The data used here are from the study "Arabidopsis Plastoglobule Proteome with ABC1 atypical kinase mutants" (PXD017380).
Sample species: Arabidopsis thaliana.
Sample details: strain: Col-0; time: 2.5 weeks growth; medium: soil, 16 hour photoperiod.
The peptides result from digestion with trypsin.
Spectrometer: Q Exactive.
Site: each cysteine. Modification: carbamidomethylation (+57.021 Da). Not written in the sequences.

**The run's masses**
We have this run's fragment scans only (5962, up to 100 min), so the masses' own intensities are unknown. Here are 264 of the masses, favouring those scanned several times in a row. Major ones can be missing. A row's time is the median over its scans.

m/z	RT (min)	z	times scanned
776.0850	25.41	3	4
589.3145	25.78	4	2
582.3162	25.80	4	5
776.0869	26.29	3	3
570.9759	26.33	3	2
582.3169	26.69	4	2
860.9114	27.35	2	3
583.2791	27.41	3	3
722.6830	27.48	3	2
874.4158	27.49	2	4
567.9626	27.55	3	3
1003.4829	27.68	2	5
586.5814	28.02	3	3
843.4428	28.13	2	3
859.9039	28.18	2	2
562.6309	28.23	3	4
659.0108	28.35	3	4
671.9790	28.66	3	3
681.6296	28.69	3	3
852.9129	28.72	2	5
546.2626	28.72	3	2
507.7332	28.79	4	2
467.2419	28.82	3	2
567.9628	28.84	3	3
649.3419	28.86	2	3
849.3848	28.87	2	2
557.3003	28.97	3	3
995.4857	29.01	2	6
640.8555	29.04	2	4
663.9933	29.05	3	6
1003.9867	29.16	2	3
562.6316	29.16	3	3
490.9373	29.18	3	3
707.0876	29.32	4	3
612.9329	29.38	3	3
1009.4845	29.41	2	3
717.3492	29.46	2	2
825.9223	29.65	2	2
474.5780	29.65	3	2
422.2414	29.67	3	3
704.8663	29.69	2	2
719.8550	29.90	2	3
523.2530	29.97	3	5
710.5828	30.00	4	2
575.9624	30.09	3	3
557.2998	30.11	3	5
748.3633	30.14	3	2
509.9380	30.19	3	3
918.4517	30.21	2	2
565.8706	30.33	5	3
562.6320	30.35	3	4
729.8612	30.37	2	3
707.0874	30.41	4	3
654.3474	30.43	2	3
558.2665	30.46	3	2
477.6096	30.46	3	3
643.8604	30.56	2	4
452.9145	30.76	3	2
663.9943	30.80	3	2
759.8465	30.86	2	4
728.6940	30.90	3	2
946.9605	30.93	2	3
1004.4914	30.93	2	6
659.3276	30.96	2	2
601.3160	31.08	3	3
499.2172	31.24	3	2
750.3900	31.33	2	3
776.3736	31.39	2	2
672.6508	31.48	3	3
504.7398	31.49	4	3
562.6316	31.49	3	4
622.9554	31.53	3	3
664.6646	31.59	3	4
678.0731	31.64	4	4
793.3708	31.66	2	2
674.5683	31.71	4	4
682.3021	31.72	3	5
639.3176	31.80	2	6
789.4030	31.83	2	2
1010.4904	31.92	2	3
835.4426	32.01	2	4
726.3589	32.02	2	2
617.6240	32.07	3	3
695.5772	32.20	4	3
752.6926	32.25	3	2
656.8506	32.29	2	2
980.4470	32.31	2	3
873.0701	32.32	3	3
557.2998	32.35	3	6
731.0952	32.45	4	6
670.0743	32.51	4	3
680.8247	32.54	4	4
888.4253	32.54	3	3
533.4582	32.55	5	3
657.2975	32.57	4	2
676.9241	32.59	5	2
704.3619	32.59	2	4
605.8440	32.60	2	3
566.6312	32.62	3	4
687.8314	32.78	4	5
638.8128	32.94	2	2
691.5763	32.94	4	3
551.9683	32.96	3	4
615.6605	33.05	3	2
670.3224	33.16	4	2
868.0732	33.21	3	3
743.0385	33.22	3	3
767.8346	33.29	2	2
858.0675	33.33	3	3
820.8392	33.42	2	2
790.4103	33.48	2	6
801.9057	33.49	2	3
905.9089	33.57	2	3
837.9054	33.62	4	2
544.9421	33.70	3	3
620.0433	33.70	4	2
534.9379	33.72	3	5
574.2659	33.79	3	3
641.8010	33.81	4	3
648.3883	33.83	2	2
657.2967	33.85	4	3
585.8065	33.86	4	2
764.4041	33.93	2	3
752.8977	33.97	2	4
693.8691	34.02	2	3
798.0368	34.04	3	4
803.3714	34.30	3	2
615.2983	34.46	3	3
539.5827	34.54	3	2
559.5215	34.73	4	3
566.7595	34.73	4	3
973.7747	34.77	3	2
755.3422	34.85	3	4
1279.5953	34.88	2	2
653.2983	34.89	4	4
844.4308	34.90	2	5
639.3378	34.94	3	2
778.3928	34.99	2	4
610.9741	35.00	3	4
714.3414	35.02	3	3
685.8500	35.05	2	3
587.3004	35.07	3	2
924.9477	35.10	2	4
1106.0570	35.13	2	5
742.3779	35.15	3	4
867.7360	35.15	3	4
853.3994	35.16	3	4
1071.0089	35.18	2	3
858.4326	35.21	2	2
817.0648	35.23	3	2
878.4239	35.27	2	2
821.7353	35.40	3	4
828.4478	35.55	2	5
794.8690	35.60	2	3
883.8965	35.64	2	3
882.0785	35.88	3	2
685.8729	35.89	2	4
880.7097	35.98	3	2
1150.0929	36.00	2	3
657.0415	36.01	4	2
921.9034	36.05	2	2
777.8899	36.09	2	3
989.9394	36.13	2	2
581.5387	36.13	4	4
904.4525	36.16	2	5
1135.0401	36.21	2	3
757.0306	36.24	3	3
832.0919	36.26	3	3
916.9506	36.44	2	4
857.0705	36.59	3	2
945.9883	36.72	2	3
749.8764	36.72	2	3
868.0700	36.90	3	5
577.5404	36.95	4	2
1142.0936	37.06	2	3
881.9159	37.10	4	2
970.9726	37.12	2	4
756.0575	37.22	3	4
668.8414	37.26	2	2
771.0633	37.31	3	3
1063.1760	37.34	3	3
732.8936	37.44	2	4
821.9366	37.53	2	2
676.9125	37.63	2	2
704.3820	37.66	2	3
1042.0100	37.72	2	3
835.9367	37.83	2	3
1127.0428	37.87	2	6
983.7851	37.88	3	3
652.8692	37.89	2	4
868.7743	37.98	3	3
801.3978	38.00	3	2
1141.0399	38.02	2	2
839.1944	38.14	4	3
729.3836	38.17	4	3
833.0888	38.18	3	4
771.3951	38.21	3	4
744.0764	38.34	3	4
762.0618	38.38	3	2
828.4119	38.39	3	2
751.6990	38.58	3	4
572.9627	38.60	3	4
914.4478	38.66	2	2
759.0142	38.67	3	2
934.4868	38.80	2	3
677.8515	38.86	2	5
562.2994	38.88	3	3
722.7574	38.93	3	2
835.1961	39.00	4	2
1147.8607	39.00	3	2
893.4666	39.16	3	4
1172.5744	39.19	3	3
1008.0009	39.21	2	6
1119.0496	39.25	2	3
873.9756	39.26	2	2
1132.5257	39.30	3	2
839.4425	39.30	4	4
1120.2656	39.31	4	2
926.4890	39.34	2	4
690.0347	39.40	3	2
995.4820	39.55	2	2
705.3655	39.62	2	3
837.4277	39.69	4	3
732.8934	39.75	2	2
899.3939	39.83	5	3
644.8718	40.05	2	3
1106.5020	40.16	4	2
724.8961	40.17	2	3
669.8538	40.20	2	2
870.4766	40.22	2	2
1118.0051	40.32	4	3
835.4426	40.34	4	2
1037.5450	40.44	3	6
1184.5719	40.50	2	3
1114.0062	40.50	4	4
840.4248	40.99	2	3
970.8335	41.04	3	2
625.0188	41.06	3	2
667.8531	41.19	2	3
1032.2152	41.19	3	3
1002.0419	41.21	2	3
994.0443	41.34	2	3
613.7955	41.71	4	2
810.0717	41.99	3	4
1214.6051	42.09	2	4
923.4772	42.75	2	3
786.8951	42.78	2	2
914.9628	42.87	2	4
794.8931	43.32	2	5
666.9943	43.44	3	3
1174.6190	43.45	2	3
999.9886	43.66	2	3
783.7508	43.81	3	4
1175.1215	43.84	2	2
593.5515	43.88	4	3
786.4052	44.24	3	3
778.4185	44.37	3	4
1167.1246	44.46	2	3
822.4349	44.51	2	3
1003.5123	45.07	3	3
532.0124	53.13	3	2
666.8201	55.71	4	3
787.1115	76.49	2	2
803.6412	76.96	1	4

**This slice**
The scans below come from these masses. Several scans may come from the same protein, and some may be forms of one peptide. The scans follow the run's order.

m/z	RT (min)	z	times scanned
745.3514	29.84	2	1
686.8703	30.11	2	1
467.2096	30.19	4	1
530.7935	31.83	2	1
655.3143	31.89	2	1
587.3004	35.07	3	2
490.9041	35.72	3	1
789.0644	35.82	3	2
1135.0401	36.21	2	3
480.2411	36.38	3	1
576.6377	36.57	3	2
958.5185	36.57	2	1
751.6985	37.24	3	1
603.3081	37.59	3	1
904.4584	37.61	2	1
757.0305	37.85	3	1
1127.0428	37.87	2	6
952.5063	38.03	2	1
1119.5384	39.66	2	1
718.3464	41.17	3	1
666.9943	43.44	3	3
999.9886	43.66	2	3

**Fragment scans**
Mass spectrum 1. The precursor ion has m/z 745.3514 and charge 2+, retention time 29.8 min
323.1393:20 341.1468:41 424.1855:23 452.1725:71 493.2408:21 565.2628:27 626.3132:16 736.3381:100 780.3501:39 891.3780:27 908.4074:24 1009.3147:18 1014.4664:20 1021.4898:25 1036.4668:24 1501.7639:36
Sequence: QPDQLQTADGW[Dioxidation]AK
ID confidence: 40%
Also possible: none close
From: Photosystem I reaction center subunit XI, chloroplastic (PSAL, Q9SUI4), if the peptide is right
Fragment assignments:
mz,ion
323.1393,b3-H2O
341.1468,b3
452.1725,b4-NH3
493.2408,y4
565.2628,b5-NH3
736.3381,precursor-H2O²⁺
780.3501,y7
891.3780,y8-NH3
908.4074,y8
1021.4898,y9
1036.4668,b10-H2O

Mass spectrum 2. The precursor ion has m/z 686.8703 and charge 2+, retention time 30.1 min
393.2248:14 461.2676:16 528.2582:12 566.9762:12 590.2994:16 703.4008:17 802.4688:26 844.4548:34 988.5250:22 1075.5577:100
Sequence: SPISGEVIEVNTK
ID confidence: 90%
Also possible: none close
From: Glycine cleavage system H protein 3, mitochondrial (GDH3, Q9LQL0)
Fragment assignments:
mz,ion
393.2248,y7-NH3²⁺
461.2676,y4
703.4008,y6
802.4688,y7
988.5250,y9
1075.5577,y10

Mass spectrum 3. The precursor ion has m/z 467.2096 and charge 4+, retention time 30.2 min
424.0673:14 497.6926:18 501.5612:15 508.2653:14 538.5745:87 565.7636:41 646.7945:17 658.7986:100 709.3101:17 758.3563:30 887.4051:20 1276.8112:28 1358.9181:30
Sequence: SFEWGEDKESHDMLR
ID confidence: 90%
Also possible: none close
From: Stress-response A/B barrel domain-containing protein At5g22580 (At5g22580, Q9FK81)
Fragment assignments:
mz,ion
501.5612,y12³⁺
565.7636,y9²⁺
658.7986,y11²⁺
758.3563,y6
887.4051,y7

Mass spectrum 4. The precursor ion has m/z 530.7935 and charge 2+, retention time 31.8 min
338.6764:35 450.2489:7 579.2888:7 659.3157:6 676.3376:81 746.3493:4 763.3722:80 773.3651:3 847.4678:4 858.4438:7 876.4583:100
Sequence: AILSPEQFR
ID confidence: 99%
Also possible: none close
From: Peptide methionine sulfoxide reductase B2, chloroplastic (MSRB2, Q9C5C8) (or a close relative)
Fragment assignments:
mz,ion
338.6764,y5²⁺
450.2489,y3
579.2888,y4
659.3157,y5-NH3
676.3376,y5
746.3493,y6-NH3
763.3722,y6
858.4438,y7-H2O
876.4583,y7

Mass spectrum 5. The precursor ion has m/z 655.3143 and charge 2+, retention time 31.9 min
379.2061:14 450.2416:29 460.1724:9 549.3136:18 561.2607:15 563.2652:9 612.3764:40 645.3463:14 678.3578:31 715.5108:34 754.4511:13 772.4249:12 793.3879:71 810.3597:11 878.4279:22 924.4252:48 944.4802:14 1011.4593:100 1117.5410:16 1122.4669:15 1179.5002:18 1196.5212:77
Sequence: IGQSMDEVAFGR
ID confidence: 99%
Also possible: none close
From: hypothetical protein (AT9943_LOCUS21057, A0A7G2FHN1)
Fragment assignments:
mz,ion
379.2061,y3
450.2416,y4
549.3136,y5
561.2607,y10-H2O²⁺
678.3578,y6
793.3879,y7
924.4252,y8
1011.4593,y9
1122.4669,y10-NH3
1179.5002,y11-NH3
1196.5212,y11

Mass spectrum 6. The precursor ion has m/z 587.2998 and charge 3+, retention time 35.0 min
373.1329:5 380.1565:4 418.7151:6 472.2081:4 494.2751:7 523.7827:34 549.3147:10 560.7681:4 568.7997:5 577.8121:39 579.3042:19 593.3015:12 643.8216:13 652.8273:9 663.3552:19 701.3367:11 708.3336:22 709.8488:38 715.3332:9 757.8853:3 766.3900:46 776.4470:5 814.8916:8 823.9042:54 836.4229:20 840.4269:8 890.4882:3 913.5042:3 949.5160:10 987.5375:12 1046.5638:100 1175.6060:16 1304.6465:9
Sequence: LDLNEEPLKDW[Dioxidation]VTR
ID confidence: 85%
Also possible: none close
From: UPF0426 protein At1g28150, chloroplastic (At1g28150, Q9FZ89)
Fragment assignments:
mz,ion
373.1329,internal NEE
418.7151,y6²⁺
523.7827,y8²⁺
579.3042,y9-H2O²⁺
593.3015,y4
643.8216,y10-H2O²⁺
652.8273,y10²⁺
701.3367,y11-NH3²⁺
708.3336,y5
709.8488,y11²⁺
757.8853,y12-NH3²⁺
766.3900,y12²⁺
814.8916,y13-H2O²⁺
823.9042,y13²⁺
836.4229,y6
949.5160,y7
1046.5638,y8
1175.6060,y9
1304.6465,y10

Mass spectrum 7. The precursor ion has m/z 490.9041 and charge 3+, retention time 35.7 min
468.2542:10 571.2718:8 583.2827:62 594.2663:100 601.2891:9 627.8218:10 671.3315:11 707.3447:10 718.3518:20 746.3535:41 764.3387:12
Sequence: ESIRDYLSNW[Dioxidation]R
ID confidence: 85%
Also possible: none close
From: Photosystem II D1 precursor processing protein PSB27-H2, chloroplastic (PSB27-2, Q9ZVZ9)
Fragment assignments:
mz,ion
468.2542,b4-H2O
571.2718,y8²⁺
583.2827,b5-H2O
594.2663,y4
601.2891,b5
627.8218,y9²⁺
671.3315,y10²⁺
707.3447,y5
746.3535,b6-H2O

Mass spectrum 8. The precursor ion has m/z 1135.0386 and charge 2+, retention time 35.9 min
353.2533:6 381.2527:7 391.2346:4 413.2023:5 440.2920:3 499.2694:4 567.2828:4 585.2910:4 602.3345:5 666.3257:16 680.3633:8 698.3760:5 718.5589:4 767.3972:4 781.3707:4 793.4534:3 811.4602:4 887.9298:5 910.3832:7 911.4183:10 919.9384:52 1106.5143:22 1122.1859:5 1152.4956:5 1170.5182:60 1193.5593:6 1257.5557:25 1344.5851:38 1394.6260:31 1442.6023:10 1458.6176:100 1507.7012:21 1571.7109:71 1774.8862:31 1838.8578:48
Sequence: LTESPGLINSSPYEDGW[Dioxidation]MIK
ID confidence: 75%
Also possible: LTESPGLINSSPYEDGWM[Dioxidation]IK, 10%
Too few site-determining ions to place the modification firmly.
From: Glycine cleavage system H protein 3, mitochondrial (GDH3, Q9LQL0) (or a close relative)
Fragment assignments (top candidate):
mz,ion
381.2527,internal PGLI
391.2346,y3
413.2023,b4-H2O
567.2828,b6-H2O
585.2910,b6
666.3257,y5
680.3633,b7-H2O
698.3760,b7
793.4534,b8-H2O
811.4602,b8
911.4183,y16-NH3²⁺
919.9384,y16²⁺
1152.4956,y9-H2O
1170.5182,y9
1257.5557,y10
1344.5851,y11
1458.6176,y12
1571.7109,y13
1838.8578,y16

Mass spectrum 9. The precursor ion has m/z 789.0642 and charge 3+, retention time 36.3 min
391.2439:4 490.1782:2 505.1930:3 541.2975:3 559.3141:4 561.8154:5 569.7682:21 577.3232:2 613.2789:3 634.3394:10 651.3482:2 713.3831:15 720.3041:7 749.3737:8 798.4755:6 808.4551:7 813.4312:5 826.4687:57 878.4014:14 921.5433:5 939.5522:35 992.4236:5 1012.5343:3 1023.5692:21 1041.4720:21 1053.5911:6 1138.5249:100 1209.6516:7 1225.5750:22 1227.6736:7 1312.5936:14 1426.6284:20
Sequence: KLTESPGLINSSPYEDGWMIK
ID confidence: 99%
Also possible: none close
From: Glycine cleavage system H protein 3, mitochondrial (GDH3, Q9LQL0) (or a close relative)
Fragment assignments:
mz,ion
391.2439,y3
490.1782,internal DGWM
505.1930,internal PYED
541.2975,b5-H2O
559.3141,b5
561.8154,b11-H2O²⁺
569.7682,y9²⁺
577.3232,y4
613.2789,y10²⁺
634.3394,y5
713.3831,b7
749.3737,y6
798.4755,a8
808.4551,b8-H2O
826.4687,b8
878.4014,y7
921.5433,b9-H2O
939.5522,b9
1041.4720,y8
1053.5911,b10
1138.5249,y9
1209.6516,b12-H2O
1225.5750,y10
1227.6736,b12
1312.5936,y11
1426.6284,y12

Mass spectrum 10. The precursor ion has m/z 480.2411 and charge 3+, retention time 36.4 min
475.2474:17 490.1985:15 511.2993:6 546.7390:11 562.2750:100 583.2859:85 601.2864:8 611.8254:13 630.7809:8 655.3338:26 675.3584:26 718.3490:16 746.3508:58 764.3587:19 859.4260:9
Compared with scan 7, this peptide measures about 31.99 Da lighter. Recurring here: that scan's b5. Shifted by that mass, divided by the ion's charge: scan 7's y4 to 562.2750, y5 to 675.3584, y9²⁺ to 611.8254, y10²⁺ to 655.3338.
Sequence: ESIRDYLSNWR
ID confidence: 99%
Also possible: none close
From: Photosystem II D1 precursor processing protein PSB27-H2, chloroplastic (PSB27-2, Q9ZVZ9)
Fragment assignments:
mz,ion
475.2474,y3
562.2750,y4
583.2859,b5-H2O
601.2864,b5
611.8254,y9²⁺
655.3338,y10²⁺
675.3584,y5
746.3508,b6-H2O
764.3587,b6
859.4260,b7-H2O

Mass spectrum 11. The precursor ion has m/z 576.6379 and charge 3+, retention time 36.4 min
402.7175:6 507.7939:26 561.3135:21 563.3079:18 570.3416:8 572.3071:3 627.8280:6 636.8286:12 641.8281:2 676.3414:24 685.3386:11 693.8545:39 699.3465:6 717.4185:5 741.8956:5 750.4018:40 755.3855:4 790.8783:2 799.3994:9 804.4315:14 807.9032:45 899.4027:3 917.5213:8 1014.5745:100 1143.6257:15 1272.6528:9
Compared with scan 6, the neutral mass is about 31.99 Da lighter. Shifted by that mass, divided by the ion's charge: that scan's y4 to 561.3135, y5 to 676.3414, y6 to 804.4315, y6²⁺ to 402.7175, y7 to 917.5213.
Sequence: LDLNEEPLKDWVTR
ID confidence: 99%
Also possible: none close
From: UPF0426 protein At1g28150, chloroplastic (At1g28150, Q9FZ89)
Fragment assignments:
mz,ion
402.7175,y6²⁺
507.7939,y8²⁺
561.3135,y4
563.3079,y9-H2O²⁺
572.3071,y9²⁺
627.8280,y10-H2O²⁺
636.8286,y10²⁺
676.3414,y5
685.3386,y11-NH3²⁺
693.8545,y11²⁺
741.8956,y12-NH3²⁺
750.4018,y12²⁺
799.3994,y13-NH3²⁺
804.4315,y6
807.9032,y13²⁺
917.5213,y7
1014.5745,y8
1143.6257,y9
1272.6528,y10

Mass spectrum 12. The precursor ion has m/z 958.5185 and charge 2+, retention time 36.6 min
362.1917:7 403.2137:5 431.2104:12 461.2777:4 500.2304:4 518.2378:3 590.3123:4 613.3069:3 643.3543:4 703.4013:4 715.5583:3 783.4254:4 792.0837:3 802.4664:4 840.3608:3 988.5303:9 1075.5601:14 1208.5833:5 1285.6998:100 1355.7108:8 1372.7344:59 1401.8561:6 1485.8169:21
Relative to scan 2, the neutral mass is about 543.30 Da heavier. Shared peaks include scan 2's y4, y6, y7, y9 and y10.
Sequence: TSEILSPISGEVIEVNTK
ID confidence: 99%
Also possible: none close
From: Glycine cleavage system H protein 3, mitochondrial (GDH3, Q9LQL0)
Fragment assignments:
mz,ion
431.2104,b4
461.2777,y4
590.3123,y5
643.3543,y12²⁺
703.4013,y6
802.4664,y7
988.5303,y9
1075.5601,y10
1285.6998,y12
1355.7108,y13-NH3
1372.7344,y13
1485.8169,y14

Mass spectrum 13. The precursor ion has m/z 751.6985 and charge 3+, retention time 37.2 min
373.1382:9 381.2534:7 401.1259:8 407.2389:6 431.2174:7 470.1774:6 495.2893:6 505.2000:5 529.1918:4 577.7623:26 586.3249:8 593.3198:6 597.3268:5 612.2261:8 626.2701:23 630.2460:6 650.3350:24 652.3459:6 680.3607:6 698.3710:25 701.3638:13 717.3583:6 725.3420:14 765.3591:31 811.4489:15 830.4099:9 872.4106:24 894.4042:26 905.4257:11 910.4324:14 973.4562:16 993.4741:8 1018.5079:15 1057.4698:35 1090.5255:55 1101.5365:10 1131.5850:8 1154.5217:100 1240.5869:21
Sequence: LTESPGLINSSPYEDGWM[Oxidation]IK
ID confidence: 99%
Also possible: none close
From: Glycine cleavage system H protein 3, mitochondrial (GDH3, Q9LQL0) (or a close relative)
Fragment assignments:
mz,ion
381.2534,internal PGLI
407.2389,y3
431.2174,b4
577.7623,y9²⁺
593.3198,y4
650.3350,y5
680.3607,b7-H2O
698.3710,b7
701.3638,y6-CH4SO
765.3591,y6
811.4489,b8
830.4099,y7-CH4SO
894.4042,y7
993.4741,y8-CH4SO
1057.4698,y8
1090.5255,y9-CH4SO
1154.5217,y9

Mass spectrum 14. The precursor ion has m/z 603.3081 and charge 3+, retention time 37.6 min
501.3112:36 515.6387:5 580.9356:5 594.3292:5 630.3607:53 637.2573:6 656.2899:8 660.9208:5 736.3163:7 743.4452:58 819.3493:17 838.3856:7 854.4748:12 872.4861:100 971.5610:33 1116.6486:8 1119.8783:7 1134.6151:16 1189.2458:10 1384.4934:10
Sequence: TVAGEESYVELENVIR
ID confidence: 90%
Also possible: none close
From: Photosystem II D1 precursor processing protein PSB27-H2, chloroplastic (PSB27-2, Q9ZVZ9)
Fragment assignments:
mz,ion
501.3112,y4
630.3607,y5
656.2899,b7-H2O
743.4452,y6
819.3493,b8-H2O
854.4748,y7-H2O
872.4861,y7
971.5610,y8
1134.6151,y9

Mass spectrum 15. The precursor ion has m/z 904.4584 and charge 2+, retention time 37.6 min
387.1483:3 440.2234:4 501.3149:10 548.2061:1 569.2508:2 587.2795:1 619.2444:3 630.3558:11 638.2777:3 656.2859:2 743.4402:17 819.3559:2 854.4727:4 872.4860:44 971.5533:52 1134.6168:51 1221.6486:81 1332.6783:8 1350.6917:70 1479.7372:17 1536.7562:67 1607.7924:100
The same neutral mass as scan 14, at another charge and at about the same time. Shared peaks include that scan's y4, y5, y6, y7, y8 and y9.
Sequence: TVAGEESYVELENVIR
ID confidence: 99%
Also possible: none close
From: Photosystem II D1 precursor processing protein PSB27-H2, chloroplastic (PSB27-2, Q9ZVZ9)
Fragment assignments:
mz,ion
387.1483,internal AGEE
501.3149,y4
630.3558,y5
656.2859,b7-H2O
743.4402,y6
819.3559,b8-H2O
854.4727,y7-H2O
872.4860,y7
971.5533,y8
1134.6168,y9
1221.6486,y10
1332.6783,y11-H2O
1350.6917,y11
1479.7372,y12
1536.7562,y13
1607.7924,y14

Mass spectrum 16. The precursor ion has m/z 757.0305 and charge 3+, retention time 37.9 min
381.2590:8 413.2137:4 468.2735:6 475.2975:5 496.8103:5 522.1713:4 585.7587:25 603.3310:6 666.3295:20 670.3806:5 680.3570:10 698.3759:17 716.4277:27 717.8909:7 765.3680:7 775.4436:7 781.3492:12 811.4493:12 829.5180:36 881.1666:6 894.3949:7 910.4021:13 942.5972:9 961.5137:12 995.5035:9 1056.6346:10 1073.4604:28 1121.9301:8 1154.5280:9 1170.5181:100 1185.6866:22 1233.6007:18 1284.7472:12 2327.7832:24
Sequence: LTESPGLINSSPYEDGW[Oxidation]M[Oxidation]IK
ID confidence: 40%
Also possible: none close
From: Glycine cleavage system H protein 3, mitochondrial (GDH3, Q9LQL0) (or a close relative), if the peptide is right
Fragment assignments:
mz,ion
585.7587,y9²⁺
666.3295,y5
670.3806,a7
680.3570,b7-H2O
698.3759,b7
781.3492,y6
811.4493,b8
910.4021,y7
995.5035,b10-NH3
1073.4604,y8
1170.5181,y9

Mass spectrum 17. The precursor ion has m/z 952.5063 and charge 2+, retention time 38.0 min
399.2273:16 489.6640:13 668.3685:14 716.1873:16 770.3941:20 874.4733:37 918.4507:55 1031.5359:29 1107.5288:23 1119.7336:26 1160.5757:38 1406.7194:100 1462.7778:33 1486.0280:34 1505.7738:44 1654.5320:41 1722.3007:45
Sequence: LGEVVFVELPEANSSVSK
ID confidence: 90%
Also possible: none close
From: Glycine cleavage system H protein 3, mitochondrial (GDH3, Q9LQL0)
Fragment assignments:
mz,ion
399.2273,b4
918.4507,y9
1031.5359,y10
1160.5757,y11
1406.7194,y13
1505.7738,y14

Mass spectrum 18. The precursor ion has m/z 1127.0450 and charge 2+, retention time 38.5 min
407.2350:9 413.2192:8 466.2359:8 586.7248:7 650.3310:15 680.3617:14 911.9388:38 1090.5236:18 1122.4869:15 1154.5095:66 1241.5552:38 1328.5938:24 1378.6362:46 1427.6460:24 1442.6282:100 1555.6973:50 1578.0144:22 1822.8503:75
The same neutral mass as scan 13, in a different charge state. The peaks in common include that scan's y3, y5 and y9.
Sequence: LTESPGLINSSPYEDGWM[Oxidation]IK
ID confidence: 90%
Also possible: none close
From: Glycine cleavage system H protein 3, mitochondrial (GDH3, Q9LQL0) (or a close relative)
Fragment assignments:
mz,ion
407.2350,y3
650.3310,y5
680.3617,b7-H2O
911.9388,y16²⁺
1090.5236,y9-CH4SO
1154.5095,y9
1241.5552,y10
1328.5938,y11
1378.6362,y12-CH4SO
1442.6282,y12
1555.6973,y13
1822.8503,y16

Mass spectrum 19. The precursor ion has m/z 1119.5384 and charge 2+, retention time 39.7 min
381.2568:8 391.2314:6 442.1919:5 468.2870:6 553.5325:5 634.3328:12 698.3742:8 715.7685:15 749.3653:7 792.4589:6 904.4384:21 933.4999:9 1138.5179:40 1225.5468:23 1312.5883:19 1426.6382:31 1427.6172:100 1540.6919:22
Compared with scan 18, this peptide measures about 15.01 Da lighter. Shifted by that mass, divided by the ion's charge: scan 18's y12 to 1427.6172, y13 to 1540.6919, y16²⁺ to 904.4384.
Sequence: LTESPGLIN[Deamidated]SSPYEDGWMIK
ID confidence: 90%
Also possible: none close
From: Glycine cleavage system H protein 3, mitochondrial (GDH3, Q9LQL0) (or a close relative)
Fragment assignments:
mz,ion
391.2314,y3
634.3328,y5
698.3742,b7
749.3653,y6
904.4384,y16²⁺
1138.5179,y9
1225.5468,y10
1312.5883,y11
1427.6172,y12
1540.6919,y13

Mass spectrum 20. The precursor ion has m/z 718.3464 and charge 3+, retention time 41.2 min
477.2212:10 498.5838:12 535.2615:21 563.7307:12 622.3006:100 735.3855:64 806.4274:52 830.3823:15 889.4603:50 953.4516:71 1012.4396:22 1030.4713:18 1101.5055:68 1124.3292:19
Sequence: EKGEDASIEAAVM[Oxidation]AISSCLR
ID confidence: 90%
Also possible: none close
From: Thylakoid lumenal 15.0 kDa protein 2, chloroplastic (At5g52970, Q9LVV5)
Fragment assignments:
mz,ion
535.2615,y4
622.3006,y5
735.3855,y6
806.4274,y7
830.3823,b8
889.4603,y8-CH4SO
953.4516,y8
1012.4396,b10-H2O
1030.4713,b10
1101.5055,b11

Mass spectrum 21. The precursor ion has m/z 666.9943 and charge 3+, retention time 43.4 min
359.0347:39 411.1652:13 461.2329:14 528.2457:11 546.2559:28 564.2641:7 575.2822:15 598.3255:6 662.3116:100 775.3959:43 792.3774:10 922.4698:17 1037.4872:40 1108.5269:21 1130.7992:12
Sequence: EFTSVIDVADFLSNGQEK
ID confidence: 99%
Also possible: none close
From: Thylakoid lumenal 15.0 kDa protein 2, chloroplastic (At5g52970, Q9LVV5)
Fragment assignments:
mz,ion
461.2329,y4
546.2559,b5-H2O
564.2641,b5
575.2822,y5
662.3116,y6
775.3959,y7
792.3774,b7
922.4698,y8
1037.4872,y9
1108.5269,y10

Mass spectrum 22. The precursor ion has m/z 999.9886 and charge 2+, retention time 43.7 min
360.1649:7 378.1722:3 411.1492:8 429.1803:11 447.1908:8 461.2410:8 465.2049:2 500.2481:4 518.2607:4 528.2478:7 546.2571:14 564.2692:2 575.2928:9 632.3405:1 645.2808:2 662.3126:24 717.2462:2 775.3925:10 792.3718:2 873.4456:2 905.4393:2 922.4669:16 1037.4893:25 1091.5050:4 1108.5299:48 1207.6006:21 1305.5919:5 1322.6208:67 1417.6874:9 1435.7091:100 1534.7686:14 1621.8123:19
The same neutral mass as scan 21, at another charge and at about the same time. The peaks in common include scan 21's b5, b7, y4, y6, y7, y8, y9 and y10.
Sequence: EFTSVIDVADFLSNGQEK
ID confidence: 99%
Also possible: none close
From: Thylakoid lumenal 15.0 kDa protein 2, chloroplastic (At5g52970, Q9LVV5)
Fragment assignments:
mz,ion
378.1722,b3
447.1908,b4-H2O
461.2410,y4
465.2049,b4
546.2571,b5-H2O
564.2692,b5
645.2808,y6-NH3
662.3126,y6
775.3925,y7
792.3718,b7
873.4456,b8-H2O
905.4393,y8-NH3
922.4669,y8
1037.4893,y9
1091.5050,y10-NH3
1108.5299,y10
1207.6006,y11
1305.5919,y12-NH3
1322.6208,y12
1417.6874,y13-H2O
1435.7091,y13
1534.7686,y14
1621.8123,y15

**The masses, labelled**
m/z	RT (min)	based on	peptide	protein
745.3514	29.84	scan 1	QPDQLQTADGW[Dioxidation]AK (only a guess)	PSAL, if the peptide is right
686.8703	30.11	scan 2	SPISGEVIEVNTK	GDH3
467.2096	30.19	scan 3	SFEWGEDKESHDMLR	At5g22580
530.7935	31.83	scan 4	AILSPEQFR	MSRB2 (or a close relative)
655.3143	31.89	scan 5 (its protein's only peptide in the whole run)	IGQSMDEVAFGR	hypothetical protein (A0A7G2FHN1) (rests on one peptide)
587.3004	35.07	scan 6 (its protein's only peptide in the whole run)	LDLNEEPLKDW[Dioxidation]VTR	At1g28150 (rests on one peptide)
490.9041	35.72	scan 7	ESIRDYLSNW[Dioxidation]R	PSB27-2
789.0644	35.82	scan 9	KLTESPGLINSSPYEDGWMIK	GDH3 (or a close relative)
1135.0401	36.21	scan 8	LTESPGLINSSPYEDGW[Dioxidation]MIK (site uncertain)	GDH3 (or a close relative)
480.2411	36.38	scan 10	ESIRDYLSNWR	PSB27-2
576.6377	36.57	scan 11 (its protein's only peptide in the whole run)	LDLNEEPLKDWVTR	At1g28150 (rests on one peptide)
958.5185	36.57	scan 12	TSEILSPISGEVIEVNTK	GDH3
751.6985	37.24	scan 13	LTESPGLINSSPYEDGWM[Oxidation]IK	GDH3 (or a close relative)
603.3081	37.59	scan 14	TVAGEESYVELENVIR	PSB27-2
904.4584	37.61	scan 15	TVAGEESYVELENVIR	PSB27-2
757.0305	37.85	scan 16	LTESPGLINSSPYEDGW[Oxidation]M[Oxidation]IK (only a guess)	GDH3 (or a close relative), if the peptide is right
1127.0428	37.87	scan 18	LTESPGLINSSPYEDGWM[Oxidation]IK	GDH3 (or a close relative)
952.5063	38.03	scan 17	LGEVVFVELPEANSSVSK	GDH3
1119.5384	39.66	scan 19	LTESPGLIN[Deamidated]SSPYEDGWMIK	GDH3 (or a close relative)
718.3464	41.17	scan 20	EKGEDASIEAAVM[Oxidation]AISSCLR	At5g52970
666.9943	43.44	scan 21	EFTSVIDVADFLSNGQEK	At5g52970
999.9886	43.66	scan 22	EFTSVIDVADFLSNGQEK	At5g52970

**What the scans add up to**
- Scans 2, 8, 9, 12, 13, 17, 18 and 19: 5 peptides of Glycine cleavage system H protein 3, mitochondrial (GDH3, Q9LQL0). These scans cover residues 70-87 and 100-137 of its 166 residues. 2 of the peptides could also come from a close relative. Scan 16 may belong here too.
- Scans 7, 10, 14 and 15: 2 peptides of Photosystem II D1 precursor processing protein PSB27-H2, chloroplastic (PSB27-2, Q9ZVZ9). These scans cover residues 136-146 and 150-165 of its 199 residues.
- Scans 20, 21 and 22: 2 peptides of Thylakoid lumenal 15.0 kDa protein 2, chloroplastic (At5g52970, Q9LVV5). These scans cover residues 88-105 and 192-211 of its 223 residues.